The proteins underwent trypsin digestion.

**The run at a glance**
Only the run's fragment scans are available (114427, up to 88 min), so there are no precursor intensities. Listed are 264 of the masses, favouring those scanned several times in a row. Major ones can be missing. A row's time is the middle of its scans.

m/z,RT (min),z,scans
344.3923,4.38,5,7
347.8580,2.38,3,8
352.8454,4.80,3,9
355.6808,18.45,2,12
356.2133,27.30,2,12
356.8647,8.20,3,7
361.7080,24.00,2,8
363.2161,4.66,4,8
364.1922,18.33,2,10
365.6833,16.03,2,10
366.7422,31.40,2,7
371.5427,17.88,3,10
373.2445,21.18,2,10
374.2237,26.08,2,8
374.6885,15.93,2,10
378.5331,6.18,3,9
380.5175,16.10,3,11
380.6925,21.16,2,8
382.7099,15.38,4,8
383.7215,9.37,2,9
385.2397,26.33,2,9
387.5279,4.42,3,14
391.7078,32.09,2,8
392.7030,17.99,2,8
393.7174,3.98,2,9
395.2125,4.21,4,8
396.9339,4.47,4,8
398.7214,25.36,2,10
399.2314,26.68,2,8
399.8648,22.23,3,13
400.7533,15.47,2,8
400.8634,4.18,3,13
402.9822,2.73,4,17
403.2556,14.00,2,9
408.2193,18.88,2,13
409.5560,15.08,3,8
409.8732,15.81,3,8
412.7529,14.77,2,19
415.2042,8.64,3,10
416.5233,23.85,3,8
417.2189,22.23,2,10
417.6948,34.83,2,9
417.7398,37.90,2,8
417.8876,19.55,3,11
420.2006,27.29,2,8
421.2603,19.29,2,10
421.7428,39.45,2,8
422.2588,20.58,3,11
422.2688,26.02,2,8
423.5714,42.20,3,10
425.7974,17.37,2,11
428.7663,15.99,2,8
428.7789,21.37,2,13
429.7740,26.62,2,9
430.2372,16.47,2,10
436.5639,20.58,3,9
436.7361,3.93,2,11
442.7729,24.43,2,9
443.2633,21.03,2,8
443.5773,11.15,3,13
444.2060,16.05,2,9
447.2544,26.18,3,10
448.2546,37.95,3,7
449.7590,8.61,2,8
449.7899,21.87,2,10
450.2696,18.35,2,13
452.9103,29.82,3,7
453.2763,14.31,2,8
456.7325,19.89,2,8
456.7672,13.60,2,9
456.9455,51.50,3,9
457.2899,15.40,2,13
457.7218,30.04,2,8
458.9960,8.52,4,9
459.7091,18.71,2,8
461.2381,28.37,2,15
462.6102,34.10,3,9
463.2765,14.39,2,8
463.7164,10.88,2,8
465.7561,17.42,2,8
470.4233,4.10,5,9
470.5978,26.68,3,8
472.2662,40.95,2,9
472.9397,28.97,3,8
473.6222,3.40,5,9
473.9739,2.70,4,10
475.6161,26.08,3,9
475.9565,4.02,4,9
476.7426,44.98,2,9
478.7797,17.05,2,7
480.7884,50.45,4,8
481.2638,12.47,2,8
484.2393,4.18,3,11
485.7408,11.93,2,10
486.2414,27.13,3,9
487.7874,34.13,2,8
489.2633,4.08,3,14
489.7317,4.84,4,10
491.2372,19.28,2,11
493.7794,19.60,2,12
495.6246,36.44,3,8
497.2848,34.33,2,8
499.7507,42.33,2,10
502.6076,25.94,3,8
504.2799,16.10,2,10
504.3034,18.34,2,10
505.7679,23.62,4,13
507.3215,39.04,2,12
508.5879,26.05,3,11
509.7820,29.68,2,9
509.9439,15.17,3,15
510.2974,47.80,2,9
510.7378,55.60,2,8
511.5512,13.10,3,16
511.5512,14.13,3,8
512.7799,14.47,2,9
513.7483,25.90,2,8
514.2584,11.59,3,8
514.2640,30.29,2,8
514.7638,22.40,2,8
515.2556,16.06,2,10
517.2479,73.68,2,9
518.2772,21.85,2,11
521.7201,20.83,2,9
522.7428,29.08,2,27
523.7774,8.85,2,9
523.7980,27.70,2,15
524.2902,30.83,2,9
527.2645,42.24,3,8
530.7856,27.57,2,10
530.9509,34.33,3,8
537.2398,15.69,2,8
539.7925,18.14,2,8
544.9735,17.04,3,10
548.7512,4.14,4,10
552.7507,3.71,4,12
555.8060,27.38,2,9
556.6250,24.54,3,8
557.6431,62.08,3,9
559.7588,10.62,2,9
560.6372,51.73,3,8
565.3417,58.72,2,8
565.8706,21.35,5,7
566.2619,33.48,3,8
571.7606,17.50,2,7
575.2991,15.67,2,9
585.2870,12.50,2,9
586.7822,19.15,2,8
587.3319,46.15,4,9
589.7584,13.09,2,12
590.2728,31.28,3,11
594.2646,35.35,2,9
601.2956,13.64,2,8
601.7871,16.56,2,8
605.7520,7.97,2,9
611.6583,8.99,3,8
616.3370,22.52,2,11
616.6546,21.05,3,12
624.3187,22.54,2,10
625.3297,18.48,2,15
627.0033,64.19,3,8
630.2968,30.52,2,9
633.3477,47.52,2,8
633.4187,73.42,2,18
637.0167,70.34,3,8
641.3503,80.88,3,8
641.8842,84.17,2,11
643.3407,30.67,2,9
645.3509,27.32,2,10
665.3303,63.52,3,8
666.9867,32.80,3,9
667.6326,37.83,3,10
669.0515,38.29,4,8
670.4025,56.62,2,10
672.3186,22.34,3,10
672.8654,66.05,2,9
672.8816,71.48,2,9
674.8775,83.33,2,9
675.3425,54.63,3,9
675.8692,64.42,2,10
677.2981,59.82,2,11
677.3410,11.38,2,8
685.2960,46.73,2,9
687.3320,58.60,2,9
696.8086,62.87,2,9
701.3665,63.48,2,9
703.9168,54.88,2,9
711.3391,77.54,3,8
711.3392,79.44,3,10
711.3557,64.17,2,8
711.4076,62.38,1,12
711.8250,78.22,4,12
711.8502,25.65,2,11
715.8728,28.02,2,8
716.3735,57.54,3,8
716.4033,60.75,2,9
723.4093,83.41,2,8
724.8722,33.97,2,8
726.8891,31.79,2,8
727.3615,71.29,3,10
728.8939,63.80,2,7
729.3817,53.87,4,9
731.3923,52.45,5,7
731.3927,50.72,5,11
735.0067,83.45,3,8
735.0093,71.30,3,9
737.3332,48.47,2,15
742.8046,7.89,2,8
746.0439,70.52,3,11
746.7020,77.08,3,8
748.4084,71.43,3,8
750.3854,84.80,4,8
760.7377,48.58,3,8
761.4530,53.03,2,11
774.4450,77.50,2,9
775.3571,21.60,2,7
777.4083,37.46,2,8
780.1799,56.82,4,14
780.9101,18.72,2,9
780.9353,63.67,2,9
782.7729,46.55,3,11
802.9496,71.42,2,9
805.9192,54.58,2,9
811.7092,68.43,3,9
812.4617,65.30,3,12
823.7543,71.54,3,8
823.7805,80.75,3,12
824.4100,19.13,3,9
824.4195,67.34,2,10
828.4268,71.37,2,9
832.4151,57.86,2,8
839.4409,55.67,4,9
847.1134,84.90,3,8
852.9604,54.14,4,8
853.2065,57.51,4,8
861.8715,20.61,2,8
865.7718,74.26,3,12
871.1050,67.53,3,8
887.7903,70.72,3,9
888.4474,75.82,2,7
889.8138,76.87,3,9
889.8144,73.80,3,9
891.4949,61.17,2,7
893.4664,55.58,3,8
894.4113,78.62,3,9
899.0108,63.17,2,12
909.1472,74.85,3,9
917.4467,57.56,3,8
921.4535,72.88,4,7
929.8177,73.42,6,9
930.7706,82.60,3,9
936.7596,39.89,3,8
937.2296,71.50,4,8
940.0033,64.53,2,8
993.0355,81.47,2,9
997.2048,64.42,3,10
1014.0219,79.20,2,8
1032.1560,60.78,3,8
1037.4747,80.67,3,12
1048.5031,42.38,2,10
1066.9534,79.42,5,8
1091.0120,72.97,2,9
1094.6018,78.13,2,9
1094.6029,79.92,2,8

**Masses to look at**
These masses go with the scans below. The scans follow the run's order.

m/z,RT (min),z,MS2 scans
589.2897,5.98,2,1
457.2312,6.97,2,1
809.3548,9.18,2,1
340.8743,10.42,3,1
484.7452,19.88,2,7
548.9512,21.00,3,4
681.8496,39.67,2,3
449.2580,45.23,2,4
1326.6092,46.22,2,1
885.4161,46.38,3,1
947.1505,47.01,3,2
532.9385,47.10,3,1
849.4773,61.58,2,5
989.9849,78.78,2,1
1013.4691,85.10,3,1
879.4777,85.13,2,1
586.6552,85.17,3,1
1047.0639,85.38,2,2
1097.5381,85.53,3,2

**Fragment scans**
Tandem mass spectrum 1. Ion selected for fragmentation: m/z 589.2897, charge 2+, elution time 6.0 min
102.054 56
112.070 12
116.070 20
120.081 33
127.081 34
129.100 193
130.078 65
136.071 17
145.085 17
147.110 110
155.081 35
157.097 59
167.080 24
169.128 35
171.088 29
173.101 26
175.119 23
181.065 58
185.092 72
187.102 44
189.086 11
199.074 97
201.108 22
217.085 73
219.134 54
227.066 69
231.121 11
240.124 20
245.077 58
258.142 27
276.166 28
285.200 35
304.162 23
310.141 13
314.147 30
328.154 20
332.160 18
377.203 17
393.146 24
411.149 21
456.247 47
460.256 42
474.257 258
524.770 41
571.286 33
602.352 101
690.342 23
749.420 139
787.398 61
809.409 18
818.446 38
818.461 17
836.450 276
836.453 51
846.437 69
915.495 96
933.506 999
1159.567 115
Best match: EDPSFKPTEK [99%]
Peaks accounted for: 102.054 (a1); 120.081 (imm(F)); 157.097 (int(PS-CO)); 167.080 (int(PS-H2O)); 185.092 (int(PS)); 217.085 (a2); 227.066 (b2-H2O); 245.077 (b2); 258.142 (y2-H2O); 332.160 (int(PSF)); 377.203 (y3); 411.149 (b4-H2O); 456.247 (y4-H2O); 460.256 (int(PSFK)); 474.257 (y4); 524.770 (y9++); 602.352 (y5); 749.420 (y6); 818.446 (y7-H2O); 836.450 (y7); 915.495 (y8-H2O); 933.506 (y8)

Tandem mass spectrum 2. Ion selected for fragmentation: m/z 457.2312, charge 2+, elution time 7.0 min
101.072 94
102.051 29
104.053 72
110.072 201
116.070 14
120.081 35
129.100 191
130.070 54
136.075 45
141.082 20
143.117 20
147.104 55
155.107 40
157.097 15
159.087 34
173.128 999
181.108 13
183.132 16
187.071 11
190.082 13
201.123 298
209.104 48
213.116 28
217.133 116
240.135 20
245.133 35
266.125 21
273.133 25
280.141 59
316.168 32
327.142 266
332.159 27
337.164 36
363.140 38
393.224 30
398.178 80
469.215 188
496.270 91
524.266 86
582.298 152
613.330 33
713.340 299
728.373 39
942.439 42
Best match: TVMIAAHGN [99%]
Peaks accounted for: 104.053 (imm(M)); 110.072 (imm(H)); 173.128 (a2); 181.108 (int(AH-CO)); 190.082 (y2); 201.123 (b2); 209.104 (int(AH)); 245.133 (int(MI)); 266.125 (int(AHG)); 280.141 (int(AAH)); 316.168 (int(MIA)); 327.142 (y3); 337.164 (int(AAHG)); 393.224 (int(IAAH)); 398.178 (y4); 469.215 (y5); 582.298 (y6); 713.340 (y7)

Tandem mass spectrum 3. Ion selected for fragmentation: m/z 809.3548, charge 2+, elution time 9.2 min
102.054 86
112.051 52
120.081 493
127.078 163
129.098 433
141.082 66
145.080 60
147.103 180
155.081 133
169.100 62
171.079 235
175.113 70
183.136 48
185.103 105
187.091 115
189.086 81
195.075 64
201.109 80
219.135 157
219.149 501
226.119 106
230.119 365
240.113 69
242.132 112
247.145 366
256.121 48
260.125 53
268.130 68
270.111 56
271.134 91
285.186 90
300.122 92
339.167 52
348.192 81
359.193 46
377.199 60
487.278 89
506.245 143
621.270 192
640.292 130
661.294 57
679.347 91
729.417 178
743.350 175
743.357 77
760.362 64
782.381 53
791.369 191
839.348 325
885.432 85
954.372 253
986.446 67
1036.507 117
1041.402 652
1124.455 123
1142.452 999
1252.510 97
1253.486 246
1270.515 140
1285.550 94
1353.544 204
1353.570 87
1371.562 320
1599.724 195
Best match: VFTQTSDSMDEETK [99%]
Peaks accounted for: 102.054 (imm(E)); 120.081 (imm(F)); 189.086 (int(TS)); 219.149 (a2); 247.145 (b2); 348.192 (b3); 359.193 (y3-H2O); 377.199 (y3); 506.245 (y4); 621.270 (y5); 839.348 (y7); 954.372 (y8); 1041.402 (y9); 1124.455 (y10-H2O); 1142.452 (y10); 1252.510 (y11-H2O); 1253.486 (y11-NH3); 1270.515 (y11); 1353.544 (y12-H2O); 1371.562 (y12)

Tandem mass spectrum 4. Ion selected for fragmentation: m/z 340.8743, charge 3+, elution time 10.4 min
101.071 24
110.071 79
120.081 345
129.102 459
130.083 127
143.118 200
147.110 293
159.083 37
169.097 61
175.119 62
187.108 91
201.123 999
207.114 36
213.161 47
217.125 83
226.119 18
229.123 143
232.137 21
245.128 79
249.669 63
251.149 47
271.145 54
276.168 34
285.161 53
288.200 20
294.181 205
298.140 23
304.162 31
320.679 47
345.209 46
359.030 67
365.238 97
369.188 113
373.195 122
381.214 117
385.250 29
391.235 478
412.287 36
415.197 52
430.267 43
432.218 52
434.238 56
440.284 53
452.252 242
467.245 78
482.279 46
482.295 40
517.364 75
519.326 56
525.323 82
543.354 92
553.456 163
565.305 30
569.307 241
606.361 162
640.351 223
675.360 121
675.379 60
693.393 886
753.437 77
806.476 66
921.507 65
Best match: unassigned

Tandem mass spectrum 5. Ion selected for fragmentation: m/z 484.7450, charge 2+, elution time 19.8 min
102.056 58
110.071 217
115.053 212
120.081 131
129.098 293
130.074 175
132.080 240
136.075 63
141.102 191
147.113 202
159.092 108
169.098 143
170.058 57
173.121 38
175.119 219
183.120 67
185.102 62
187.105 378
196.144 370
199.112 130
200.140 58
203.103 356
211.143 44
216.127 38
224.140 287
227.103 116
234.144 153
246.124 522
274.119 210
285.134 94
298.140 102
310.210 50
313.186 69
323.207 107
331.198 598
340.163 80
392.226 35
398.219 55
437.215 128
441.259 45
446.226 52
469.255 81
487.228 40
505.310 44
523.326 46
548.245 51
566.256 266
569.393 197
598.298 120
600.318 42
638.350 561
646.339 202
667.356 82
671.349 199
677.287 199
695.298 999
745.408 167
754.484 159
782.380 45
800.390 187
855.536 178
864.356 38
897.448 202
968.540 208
Best match: APEALFHPS [99%]
Peaks accounted for: 102.056 (imm(E)); 110.071 (imm(H)); 120.081 (imm(F)); 141.102 (a2); 169.098 (b2); 203.103 (y2); 298.140 (b3); 340.163 (y3); 487.228 (y4); 600.318 (y5); 671.349 (y6); 782.380 (y7-H2O); 800.390 (y7); 897.448 (y8)

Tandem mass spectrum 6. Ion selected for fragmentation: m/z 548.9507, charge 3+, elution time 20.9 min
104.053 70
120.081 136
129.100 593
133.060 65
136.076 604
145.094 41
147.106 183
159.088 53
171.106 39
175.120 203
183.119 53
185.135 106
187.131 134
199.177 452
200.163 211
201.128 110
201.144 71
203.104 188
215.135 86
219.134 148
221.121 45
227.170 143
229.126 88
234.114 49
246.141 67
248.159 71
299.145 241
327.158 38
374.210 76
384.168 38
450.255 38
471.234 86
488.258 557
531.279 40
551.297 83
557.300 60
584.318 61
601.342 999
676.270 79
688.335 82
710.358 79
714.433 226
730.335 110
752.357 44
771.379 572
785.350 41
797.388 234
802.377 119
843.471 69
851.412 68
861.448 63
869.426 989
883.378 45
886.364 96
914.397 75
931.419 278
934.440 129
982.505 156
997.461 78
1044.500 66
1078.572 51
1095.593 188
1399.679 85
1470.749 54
Best match: AKVEEMNEIINQAR [99%]
Peaks accounted for: 104.053 (imm(M)); 175.120 (y1); 229.126 (y2-NH3); 374.210 (y3); 471.234 (y4-NH3); 488.258 (y4); 557.300 (b5); 584.318 (y5-NH3); 601.342 (y5); 688.335 (b6); 714.433 (y6); 785.350 (b7-NH3); 802.377 (b7); 843.471 (y7); 914.397 (b8-NH3); 931.419 (b8); 1044.500 (b9); 1399.679 (b12)

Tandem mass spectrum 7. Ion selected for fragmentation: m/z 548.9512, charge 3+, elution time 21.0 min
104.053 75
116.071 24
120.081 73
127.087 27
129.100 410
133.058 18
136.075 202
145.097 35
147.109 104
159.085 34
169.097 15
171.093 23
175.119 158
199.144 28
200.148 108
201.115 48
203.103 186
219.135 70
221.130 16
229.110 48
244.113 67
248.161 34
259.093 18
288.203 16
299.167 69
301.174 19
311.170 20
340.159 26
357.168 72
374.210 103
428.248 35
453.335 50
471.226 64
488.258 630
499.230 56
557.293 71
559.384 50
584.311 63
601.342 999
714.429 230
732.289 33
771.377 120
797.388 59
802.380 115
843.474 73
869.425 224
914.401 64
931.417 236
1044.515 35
The same precursor as scan 6 and at about the same time. The peaks in common include that scan's b8, b9, y1, y3, y4, y5, y6 and y7.
Best match: AKVEEMNEIINQAR [98%]
Peaks accounted for: 104.053 (imm(M)); 175.119 (y1); 259.093 (int(EE)); 301.174 (y5++); 374.210 (y3); 428.248 (b4); 471.226 (y4-NH3); 488.258 (y4); 557.293 (b5); 584.311 (y5-NH3); 601.342 (y5); 714.429 (y6); 802.380 (b7); 843.474 (y7); 914.401 (b8-NH3); 931.417 (b8); 1044.515 (b9)

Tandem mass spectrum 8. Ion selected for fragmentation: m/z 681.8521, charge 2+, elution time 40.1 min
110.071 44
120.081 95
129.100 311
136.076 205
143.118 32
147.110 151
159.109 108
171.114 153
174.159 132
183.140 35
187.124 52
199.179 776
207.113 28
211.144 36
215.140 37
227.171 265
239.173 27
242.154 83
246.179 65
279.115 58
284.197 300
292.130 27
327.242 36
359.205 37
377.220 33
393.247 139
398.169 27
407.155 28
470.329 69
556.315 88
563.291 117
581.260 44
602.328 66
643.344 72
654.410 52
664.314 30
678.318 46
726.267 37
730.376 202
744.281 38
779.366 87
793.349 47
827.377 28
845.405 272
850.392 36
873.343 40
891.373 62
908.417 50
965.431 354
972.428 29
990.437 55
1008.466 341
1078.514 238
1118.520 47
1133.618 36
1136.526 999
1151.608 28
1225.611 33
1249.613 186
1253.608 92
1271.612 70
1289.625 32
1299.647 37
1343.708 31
Best match: ILGAYDSSYFVK [99%]
Peaks accounted for: 120.081 (imm(F)); 136.076 (imm(Y)); 143.118 (int(LG-CO)); 147.110 (y1); 171.114 (int(LG)); 199.179 (a2); 246.179 (y2); 284.197 (b3); 292.130 (int(GAY)); 393.247 (y3); 398.169 (int(SYF)); 407.155 (int(GAYD)); 556.315 (y4); 643.344 (y5); 730.376 (y6); 845.405 (y7); 1008.466 (y8); 1118.520 (y10-H2O); 1136.526 (y10); 1249.613 (y11)

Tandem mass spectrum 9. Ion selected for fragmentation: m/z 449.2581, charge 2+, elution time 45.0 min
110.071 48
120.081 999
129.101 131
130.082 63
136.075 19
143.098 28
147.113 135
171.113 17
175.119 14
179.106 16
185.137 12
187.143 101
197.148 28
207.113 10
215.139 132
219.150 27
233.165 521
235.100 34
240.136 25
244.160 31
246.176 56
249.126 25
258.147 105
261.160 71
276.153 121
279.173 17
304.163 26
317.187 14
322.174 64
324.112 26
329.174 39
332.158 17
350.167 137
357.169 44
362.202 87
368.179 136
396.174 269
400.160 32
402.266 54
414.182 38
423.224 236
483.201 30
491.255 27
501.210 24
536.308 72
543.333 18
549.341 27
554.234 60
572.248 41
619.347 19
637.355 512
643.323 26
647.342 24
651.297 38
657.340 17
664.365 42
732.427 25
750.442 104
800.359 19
Best match: FITLFEK [99%]
Peaks accounted for: 120.081 (imm(F)); 129.101 (y1-H2O); 147.113 (y1); 187.143 (int(IT-CO)); 215.139 (int(IT)); 233.165 (a2); 258.147 (y2-H2O); 261.160 (b2); 276.153 (y2); 423.224 (y3); 536.308 (y4); 619.347 (y5-H2O); 637.355 (y5); 732.427 (y6-H2O); 750.442 (y6)
Probable second peptide in the scan: DFHTAIDFGVVK/3 at m/z 450.24, with 400.160 (b3); 501.210 (b4); 549.341 (y5); 572.248 (b5); 664.365 (y6); 800.359 (b7)

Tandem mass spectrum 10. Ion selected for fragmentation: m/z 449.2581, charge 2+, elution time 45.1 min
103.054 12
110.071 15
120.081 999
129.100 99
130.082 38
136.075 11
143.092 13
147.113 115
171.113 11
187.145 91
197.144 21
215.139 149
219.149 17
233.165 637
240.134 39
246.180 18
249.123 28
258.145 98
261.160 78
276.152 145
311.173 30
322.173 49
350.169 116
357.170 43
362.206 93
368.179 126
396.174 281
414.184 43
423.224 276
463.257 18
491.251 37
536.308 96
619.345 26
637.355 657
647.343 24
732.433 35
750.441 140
Same precursor as scan 9 and at about the same time. The peaks in common include that scan's b2, y1, y2, y3, y4, y5 and y6.
Best match: FITLFEK [99%]
Peaks accounted for: 120.081 (imm(F)); 129.100 (y1-H2O); 147.113 (y1); 187.145 (int(IT-CO)); 215.139 (int(IT)); 233.165 (a2); 258.145 (y2-H2O); 261.160 (b2); 276.152 (y2); 362.206 (b3); 423.224 (y3); 491.251 (int(TLFE)); 536.308 (y4); 619.345 (y5-H2O); 637.355 (y5); 732.433 (y6-H2O); 750.441 (y6)

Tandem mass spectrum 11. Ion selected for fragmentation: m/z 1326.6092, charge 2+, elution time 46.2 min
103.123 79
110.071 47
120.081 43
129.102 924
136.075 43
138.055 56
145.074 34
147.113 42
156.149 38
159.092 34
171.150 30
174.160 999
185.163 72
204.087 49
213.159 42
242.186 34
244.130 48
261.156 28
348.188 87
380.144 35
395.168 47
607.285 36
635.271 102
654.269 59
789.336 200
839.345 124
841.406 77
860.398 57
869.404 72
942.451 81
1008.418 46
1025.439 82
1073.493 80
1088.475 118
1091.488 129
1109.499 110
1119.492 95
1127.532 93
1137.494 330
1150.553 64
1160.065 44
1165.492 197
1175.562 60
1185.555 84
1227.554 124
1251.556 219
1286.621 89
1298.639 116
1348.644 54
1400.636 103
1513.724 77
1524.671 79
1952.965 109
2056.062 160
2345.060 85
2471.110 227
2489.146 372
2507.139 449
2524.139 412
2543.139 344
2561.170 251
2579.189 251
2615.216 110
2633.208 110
Best match: MAEHNANAWLINTGWTGSSYVSGGK selected as M+1 [70%]; alternatively MAEHNANAWLIN(deam)TGWTGSSYVSGGK [15%]
The 1 Da shift has two readings: isotope or deamidation.
Fragments explained for the leading candidate: 110.071 (imm(H)); 129.102 (y1-H2O); 136.075 (imm(Y)); 147.113 (y1); 159.092 (imm(W)); 244.130 (y3-NH3); 261.156 (y3); 348.188 (y4); 654.269 (b6); 839.345 (b8); 841.406 (y9); 942.451 (y10); 1008.418 (b9-NH3); 1025.439 (b9); 1185.555 (y12); 1286.621 (y13); 1400.636 (y14); 1513.724 (y15)

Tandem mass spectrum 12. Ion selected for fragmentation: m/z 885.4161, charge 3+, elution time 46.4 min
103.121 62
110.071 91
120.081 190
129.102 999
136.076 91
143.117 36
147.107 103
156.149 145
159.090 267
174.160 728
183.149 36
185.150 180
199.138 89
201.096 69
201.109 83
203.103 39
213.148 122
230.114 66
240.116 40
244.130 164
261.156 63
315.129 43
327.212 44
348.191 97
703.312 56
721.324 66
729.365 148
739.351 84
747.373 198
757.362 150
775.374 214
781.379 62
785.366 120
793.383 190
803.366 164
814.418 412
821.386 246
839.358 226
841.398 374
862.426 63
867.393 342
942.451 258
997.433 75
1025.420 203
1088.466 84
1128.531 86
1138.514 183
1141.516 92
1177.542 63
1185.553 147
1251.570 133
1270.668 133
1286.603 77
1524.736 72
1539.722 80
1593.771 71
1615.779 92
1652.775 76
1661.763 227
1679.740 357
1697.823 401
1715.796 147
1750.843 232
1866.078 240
Best match: MAEHNANAWLINTGWTGSSYVSGGK selected as M+3 [80%]; alternatively MAEHNANAWLIN(deam)TGWTGSSYVSGGK selected as M+2 [5%]
The 1 Da shift has two readings: isotope or deamidation.
Fragments explained for the leading candidate: 110.071 (imm(H)); 129.102 (y1-H2O); 136.076 (imm(Y)); 159.090 (imm(W)); 244.130 (y3-NH3); 261.156 (y3); 348.191 (y4); 757.362 (y15++); 839.358 (b8); 841.398 (y9); 942.451 (y10); 997.433 (a9); 1025.420 (b9); 1128.531 (y11); 1138.514 (b10); 1185.553 (y12); 1251.570 (b11); 1286.603 (y13)

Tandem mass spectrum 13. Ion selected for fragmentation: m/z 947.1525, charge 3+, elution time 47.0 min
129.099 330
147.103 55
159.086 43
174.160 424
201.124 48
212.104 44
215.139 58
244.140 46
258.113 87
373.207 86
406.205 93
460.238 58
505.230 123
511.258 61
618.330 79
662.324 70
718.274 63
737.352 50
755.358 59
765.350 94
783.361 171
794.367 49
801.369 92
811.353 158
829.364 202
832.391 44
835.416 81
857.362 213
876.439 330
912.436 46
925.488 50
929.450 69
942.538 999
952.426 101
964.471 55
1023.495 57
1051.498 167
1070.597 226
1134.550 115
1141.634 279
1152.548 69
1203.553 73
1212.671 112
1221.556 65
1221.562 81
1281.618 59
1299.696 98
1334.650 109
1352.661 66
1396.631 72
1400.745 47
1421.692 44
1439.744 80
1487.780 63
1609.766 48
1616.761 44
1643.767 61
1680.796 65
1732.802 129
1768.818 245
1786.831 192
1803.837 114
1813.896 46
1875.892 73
Best match: GTLEGHNGWVTSLSTSAAQPNLLVSGSR [90%]
Peaks accounted for: 244.140 (y2-H2O); 406.205 (y4); 942.538 (y9); 952.426 (b9); 1023.495 (a10); 1051.498 (b10); 1070.597 (y10); 1141.634 (y11); 1152.548 (b11); 1212.671 (y12); 1221.562 (b12-H2O); 1299.696 (y13); 1334.650 (b13-H2O); 1352.661 (b13); 1400.745 (y14); 1421.692 (b14-H2O); 1487.780 (y15); 1609.766 (b16-H2O); 1680.796 (b17-H2O)
Probable second peptide in the scan: EQLQDM(ox)GLEDLFSPEK/2 at m/z 947.94, with 373.207 (y3); 460.238 (y4); 835.416 (y7); 1396.631 (y12)

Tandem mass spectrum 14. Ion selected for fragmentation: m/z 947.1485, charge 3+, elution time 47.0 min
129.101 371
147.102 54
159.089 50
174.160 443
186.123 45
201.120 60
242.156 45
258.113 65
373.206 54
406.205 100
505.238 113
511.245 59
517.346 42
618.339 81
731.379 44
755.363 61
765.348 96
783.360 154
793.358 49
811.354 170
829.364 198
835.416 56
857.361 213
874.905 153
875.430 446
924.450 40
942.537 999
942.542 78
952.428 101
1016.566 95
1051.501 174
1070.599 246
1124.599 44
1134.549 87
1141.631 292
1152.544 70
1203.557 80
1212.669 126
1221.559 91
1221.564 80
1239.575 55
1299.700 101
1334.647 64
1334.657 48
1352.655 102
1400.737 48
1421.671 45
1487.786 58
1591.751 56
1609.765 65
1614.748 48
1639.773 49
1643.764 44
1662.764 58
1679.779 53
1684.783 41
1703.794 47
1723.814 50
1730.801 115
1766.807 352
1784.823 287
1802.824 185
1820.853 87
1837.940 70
The same precursor as scan 13 and at about the same time. Recurring here: scan 13's y4, y9, y10, y11, y12, y13, y14 and y15.
Best match: GTLEGHNGWVTSLSTSAAQPNLLVSGSR [90%]
Peaks accounted for: 406.205 (y4); 942.537 (y9); 952.428 (b9); 1051.501 (b10); 1070.599 (y10); 1124.599 (y11-NH3); 1141.631 (y11); 1152.544 (b11); 1212.669 (y12); 1221.564 (b12-H2O); 1239.575 (b12); 1299.700 (y13); 1334.647 (b13-H2O); 1352.655 (b13); 1400.737 (y14); 1421.671 (b14-H2O); 1487.786 (y15); 1609.765 (b16-H2O)

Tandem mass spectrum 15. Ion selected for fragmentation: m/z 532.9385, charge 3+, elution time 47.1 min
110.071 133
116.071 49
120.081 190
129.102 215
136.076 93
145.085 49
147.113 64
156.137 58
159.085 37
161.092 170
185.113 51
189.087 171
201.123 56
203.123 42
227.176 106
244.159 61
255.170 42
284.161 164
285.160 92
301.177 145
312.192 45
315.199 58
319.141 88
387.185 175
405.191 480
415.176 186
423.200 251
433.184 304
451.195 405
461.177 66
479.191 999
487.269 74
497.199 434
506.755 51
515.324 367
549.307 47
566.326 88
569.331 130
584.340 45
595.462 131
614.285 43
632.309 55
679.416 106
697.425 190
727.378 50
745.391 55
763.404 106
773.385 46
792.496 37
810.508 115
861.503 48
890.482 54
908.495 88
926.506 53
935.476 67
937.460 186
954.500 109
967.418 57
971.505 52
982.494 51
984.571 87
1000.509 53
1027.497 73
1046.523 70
Best match: unidentified

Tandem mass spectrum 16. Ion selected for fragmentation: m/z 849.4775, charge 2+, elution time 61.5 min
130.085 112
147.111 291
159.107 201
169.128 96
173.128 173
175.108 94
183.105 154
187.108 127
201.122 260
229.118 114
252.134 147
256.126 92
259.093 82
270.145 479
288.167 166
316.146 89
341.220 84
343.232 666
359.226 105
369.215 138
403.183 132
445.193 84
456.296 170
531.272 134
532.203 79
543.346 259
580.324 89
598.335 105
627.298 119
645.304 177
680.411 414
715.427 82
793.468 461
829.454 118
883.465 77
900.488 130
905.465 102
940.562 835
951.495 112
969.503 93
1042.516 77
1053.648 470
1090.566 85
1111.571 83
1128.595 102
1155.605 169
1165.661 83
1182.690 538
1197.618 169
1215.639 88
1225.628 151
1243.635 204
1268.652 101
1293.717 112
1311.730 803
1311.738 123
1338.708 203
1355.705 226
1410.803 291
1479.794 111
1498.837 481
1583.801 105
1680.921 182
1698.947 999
Best match: VTSVEEIFLHSLPVK [55%]; alternatively ISSVEEIFLHSLPVK [35%]
The evidence is split between these peptides.
Fragments explained for the leading candidate: 130.085 (y1-NH3); 147.111 (y1); 173.128 (a2); 187.108 (int(SV)); 201.122 (b2); 229.118 (int(VE)); 259.093 (int(EE)); 270.145 (b3-H2O); 343.232 (y3); 369.215 (b4-H2O); 445.193 (int(SVEE)); 543.346 (y5); 627.298 (b6-H2O); 645.304 (b6); 680.411 (y6); 905.465 (b8); 940.562 (y8); 1053.648 (y9); 1155.605 (b10); 1165.661 (y10-NH3); 1182.690 (y10); 1293.717 (y11-H2O); 1311.730 (y11); 1355.705 (b12); 1410.803 (y12); 1479.794 (y13-H2O)

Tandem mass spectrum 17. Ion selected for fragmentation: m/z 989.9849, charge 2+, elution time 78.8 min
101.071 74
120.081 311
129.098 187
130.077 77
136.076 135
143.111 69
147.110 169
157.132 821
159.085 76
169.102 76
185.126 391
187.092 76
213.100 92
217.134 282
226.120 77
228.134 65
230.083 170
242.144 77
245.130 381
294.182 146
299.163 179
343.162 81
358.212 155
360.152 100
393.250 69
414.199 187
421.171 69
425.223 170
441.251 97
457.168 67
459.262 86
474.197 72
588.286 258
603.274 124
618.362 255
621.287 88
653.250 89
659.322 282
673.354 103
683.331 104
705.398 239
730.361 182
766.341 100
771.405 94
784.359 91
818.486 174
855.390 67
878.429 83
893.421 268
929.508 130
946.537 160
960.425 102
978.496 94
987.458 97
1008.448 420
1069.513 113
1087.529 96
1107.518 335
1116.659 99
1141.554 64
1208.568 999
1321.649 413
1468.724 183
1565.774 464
Best match: AINDPFITVDYAAYMFK [99%]
Peaks accounted for: 120.081 (imm(F)); 136.076 (imm(Y)); 157.132 (a2); 185.126 (b2); 217.134 (int(PF-CO)); 228.134 (int(IN)); 245.130 (int(PF)); 294.182 (y2); 343.162 (int(IND)); 358.212 (int(PFI)); 414.199 (b4); 421.171 (int(DYAA)); 425.223 (y3); 459.262 (int(PFIT)); 474.197 (int(NDPF)); 588.286 (y4); 659.322 (y5); 673.354 (int(PFITVD)); 730.361 (y6); 771.405 (b7); 893.421 (y7); 1008.448 (y8); 1069.513 (b10-NH3); 1107.518 (y9); 1208.568 (y10); 1321.649 (y11); 1468.724 (y12); 1565.774 (y13)

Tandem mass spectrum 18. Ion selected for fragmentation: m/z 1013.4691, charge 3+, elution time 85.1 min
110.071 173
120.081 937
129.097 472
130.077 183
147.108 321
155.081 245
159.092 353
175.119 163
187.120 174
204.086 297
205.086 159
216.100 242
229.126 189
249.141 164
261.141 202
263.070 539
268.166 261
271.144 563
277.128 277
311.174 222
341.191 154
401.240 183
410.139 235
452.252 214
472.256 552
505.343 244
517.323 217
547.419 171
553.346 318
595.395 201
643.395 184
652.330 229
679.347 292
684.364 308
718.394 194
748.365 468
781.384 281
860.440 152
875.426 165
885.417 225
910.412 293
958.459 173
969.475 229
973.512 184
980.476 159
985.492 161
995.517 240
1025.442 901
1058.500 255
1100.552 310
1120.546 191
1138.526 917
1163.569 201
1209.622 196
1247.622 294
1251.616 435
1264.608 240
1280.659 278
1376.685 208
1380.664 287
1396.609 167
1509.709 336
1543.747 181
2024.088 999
Best match: DM(ox)FPEVAKDPSYLFEILDEEEASFAK selected as M+2 [90%]
Peaks accounted for: 120.081 (imm(F)); 263.070 (b2); 410.139 (b3); 452.252 (y4); 652.330 (y6); 781.384 (y7); 910.412 (y8); 1025.442 (y9); 1138.526 (y10); 1251.616 (y11); 1380.664 (y12); 1396.609 (b12); 1509.709 (b13)

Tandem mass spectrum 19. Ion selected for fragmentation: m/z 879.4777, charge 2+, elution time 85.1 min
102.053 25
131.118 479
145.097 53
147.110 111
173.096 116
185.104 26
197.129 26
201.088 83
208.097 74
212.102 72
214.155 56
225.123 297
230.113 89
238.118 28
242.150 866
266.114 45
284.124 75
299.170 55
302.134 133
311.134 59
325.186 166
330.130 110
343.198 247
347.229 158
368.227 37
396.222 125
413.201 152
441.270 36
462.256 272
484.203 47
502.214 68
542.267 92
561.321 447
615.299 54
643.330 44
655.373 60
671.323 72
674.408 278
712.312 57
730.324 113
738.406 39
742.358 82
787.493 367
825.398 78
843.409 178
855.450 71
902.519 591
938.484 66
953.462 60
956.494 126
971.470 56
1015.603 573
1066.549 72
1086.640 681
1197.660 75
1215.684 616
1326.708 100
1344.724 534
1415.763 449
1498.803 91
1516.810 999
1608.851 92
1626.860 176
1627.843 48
Best match: IQTAEEALDLIVDSIK [99%]
Peaks accounted for: 201.088 (int(AE)); 212.102 (int(QT-H2O)); 214.155 (a2); 225.123 (b2-NH3); 230.113 (int(QT)); 242.150 (b2); 284.124 (int(TAE-H2O)); 302.134 (int(TAE)); 325.186 (b3-H2O); 330.130 (int(AEE)); 343.198 (b3); 347.229 (y3); 396.222 (b4-H2O); 441.270 (int(DLIV)); 462.256 (y4); 561.321 (y5); 674.408 (y6); 787.493 (y7); 902.519 (y8); 953.462 (b9-H2O); 971.470 (b9); 1015.603 (y9); 1066.549 (b10-H2O); 1086.640 (y10); 1215.684 (y11); 1326.708 (y12-H2O); 1344.724 (y12); 1415.763 (y13); 1498.803 (y14-H2O); 1516.810 (y14); 1626.860 (y15-H2O); 1627.843 (y15-NH3)

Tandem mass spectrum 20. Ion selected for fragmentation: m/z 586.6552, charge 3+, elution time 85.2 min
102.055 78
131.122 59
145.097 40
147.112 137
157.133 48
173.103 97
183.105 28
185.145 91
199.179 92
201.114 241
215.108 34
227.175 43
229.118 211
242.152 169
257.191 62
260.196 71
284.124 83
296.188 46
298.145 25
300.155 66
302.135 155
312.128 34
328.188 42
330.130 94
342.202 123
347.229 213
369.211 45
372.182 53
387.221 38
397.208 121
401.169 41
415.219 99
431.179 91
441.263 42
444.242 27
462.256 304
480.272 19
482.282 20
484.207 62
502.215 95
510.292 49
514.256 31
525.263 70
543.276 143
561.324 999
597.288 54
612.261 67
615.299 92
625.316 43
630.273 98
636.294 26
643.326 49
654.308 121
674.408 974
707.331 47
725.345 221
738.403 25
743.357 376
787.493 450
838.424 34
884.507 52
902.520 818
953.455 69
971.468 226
Same neutral mass as scan 19, at another charge and at about the same time. Recurring here: that scan's b2, b9, y3, y4, y5, y6, y7 and y8.
Best match: IQTAEEALDLIVDSIK [98%]
Peaks accounted for: 102.055 (imm(E)); 147.112 (y1); 199.179 (int(LI-CO)); 227.175 (int(LI)); 229.118 (int(LD)); 242.152 (b2); 260.196 (y2); 284.124 (int(TAE-H2O)); 300.155 (int(ALD)); 302.135 (int(TAE)); 328.188 (int(IVD)); 330.130 (int(AEE)); 342.202 (int(LDL)); 347.229 (y3); 397.208 (b4-NH3); 401.169 (int(AEEA)); 415.219 (int(IVDS)); 431.179 (int(TAEE)); 444.242 (y4-H2O); 462.256 (y4); 525.263 (b5-H2O); 543.276 (b5); 561.324 (y5); 654.308 (b6-H2O); 674.408 (y6); 725.345 (b7-H2O); 743.357 (b7); 787.493 (y7); 838.424 (b8-H2O); 884.507 (y8-H2O); 902.520 (y8); 953.455 (b9-H2O); 971.468 (b9)

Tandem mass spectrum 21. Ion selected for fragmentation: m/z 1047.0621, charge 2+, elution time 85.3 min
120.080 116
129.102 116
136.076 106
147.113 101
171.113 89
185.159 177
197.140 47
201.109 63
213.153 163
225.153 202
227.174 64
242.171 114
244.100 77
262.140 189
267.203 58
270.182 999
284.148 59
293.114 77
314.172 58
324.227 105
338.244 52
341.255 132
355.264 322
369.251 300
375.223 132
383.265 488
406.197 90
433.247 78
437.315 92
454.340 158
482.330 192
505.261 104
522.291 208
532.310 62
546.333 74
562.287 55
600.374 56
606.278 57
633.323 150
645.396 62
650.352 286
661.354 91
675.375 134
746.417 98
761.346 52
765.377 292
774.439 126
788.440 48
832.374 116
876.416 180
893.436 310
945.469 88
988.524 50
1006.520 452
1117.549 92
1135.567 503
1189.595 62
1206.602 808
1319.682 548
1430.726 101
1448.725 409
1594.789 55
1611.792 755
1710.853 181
Best match: LGVLVYELAELQDQFIDK [99%]
Peaks accounted for: 120.080 (imm(F)); 129.102 (y1-H2O); 136.076 (imm(Y)); 147.113 (y1); 171.113 (b2); 262.140 (y2); 270.182 (b3); 293.114 (int(YE)); 314.172 (int(ELA)); 369.251 (int(GVLV)); 375.223 (y3); 383.265 (b4); 406.197 (int(YEL)); 454.340 (a5); 482.330 (b5); 505.261 (y4-NH3); 522.291 (y4); 633.323 (y5-NH3); 645.396 (b6); 650.352 (y5); 765.377 (y6); 774.439 (b7); 876.416 (y7-NH3); 893.436 (y7); 1006.520 (y8); 1117.549 (y9-H2O); 1135.567 (y9); 1206.602 (y10); 1319.682 (y11); 1430.726 (y12-H2O); 1448.725 (y12); 1611.792 (y13); 1710.853 (y14)

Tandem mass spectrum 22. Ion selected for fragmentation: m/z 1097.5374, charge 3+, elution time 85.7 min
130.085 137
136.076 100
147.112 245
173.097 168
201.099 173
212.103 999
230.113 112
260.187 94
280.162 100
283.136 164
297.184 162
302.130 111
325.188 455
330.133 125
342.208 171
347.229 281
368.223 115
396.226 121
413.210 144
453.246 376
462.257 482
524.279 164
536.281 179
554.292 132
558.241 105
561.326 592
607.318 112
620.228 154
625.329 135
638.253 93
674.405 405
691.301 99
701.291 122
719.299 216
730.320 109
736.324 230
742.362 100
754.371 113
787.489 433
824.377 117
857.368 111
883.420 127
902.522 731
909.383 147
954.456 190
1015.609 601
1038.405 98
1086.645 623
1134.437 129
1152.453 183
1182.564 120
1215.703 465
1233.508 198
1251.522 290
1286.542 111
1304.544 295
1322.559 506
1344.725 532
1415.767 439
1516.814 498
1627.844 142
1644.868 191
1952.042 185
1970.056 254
Relative to scan 20, the neutral mass is about 1532.65 Da heavier. Recurring here: scan 20's y1, y3, y4, y5, y6, y7 and y8.
Best match: YGSSAGN(deam)VGDEGGVAPNIQTAEEALDLIVDSIK [60%]
Peaks accounted for: 130.085 (y1-NH3); 136.076 (imm(Y)); 147.112 (y1); 212.103 (int(PN)); 230.113 (int(QT)); 325.188 (int(PNI)); 330.133 (int(AEE)); 347.229 (y3); 396.226 (int(APNI)); 453.246 (int(PNIQ)); 462.257 (y4); 554.292 (int(PNIQT)); 561.326 (y5); 620.228 (b7-H2O); 625.329 (int(PNIQTA)); 638.253 (b7); 674.405 (y6); 719.299 (b8-H2O); 787.489 (y7); 902.522 (y8); 1015.609 (y9); 1038.405 (b11); 1086.645 (y10); 1134.437 (b13-H2O); 1152.453 (b13); 1215.703 (y11); 1233.508 (b14-H2O); 1251.522 (b14); 1304.544 (b15-H2O); 1322.559 (b15); 1344.725 (y12); 1415.767 (y13); 1516.814 (y14); 1627.844 (y15-NH3); 1644.868 (y15); 1952.042 (y18-NH3)

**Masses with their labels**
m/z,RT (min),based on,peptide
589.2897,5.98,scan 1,EDPSFKPTEK
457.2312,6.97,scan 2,TVMIAAHGN
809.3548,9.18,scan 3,VFTQTSDSMDEETK
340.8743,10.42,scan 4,not assigned
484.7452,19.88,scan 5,APEALFHPS
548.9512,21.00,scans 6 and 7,AKVEEMNEIINQAR
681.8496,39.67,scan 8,ILGAYDSSYFVK
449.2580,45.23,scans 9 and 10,FITLFEK
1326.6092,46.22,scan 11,MAEHNANAWLINTGWTGSSYVSGGK selected as M+1 (uncertain)
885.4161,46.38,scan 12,MAEHNANAWLINTGWTGSSYVSGGK selected as M+3 (uncertain)
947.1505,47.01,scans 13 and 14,GTLEGHNGWVTSLSTSAAQPNLLVSGSR
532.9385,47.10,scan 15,not assigned
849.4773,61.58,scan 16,VTSVEEIFLHSLPVK (uncertain)
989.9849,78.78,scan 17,AINDPFITVDYAAYMFK
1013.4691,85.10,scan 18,DM(ox)FPEVAKDPSYLFEILDEEEASFAK selected as M+2
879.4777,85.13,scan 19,IQTAEEALDLIVDSIK
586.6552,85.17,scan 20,IQTAEEALDLIVDSIK
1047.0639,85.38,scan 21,LGVLVYELAELQDQFIDK
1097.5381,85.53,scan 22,YGSSAGN(deam)VGDEGGVAPNIQTAEEALDLIVDSIK (uncertain)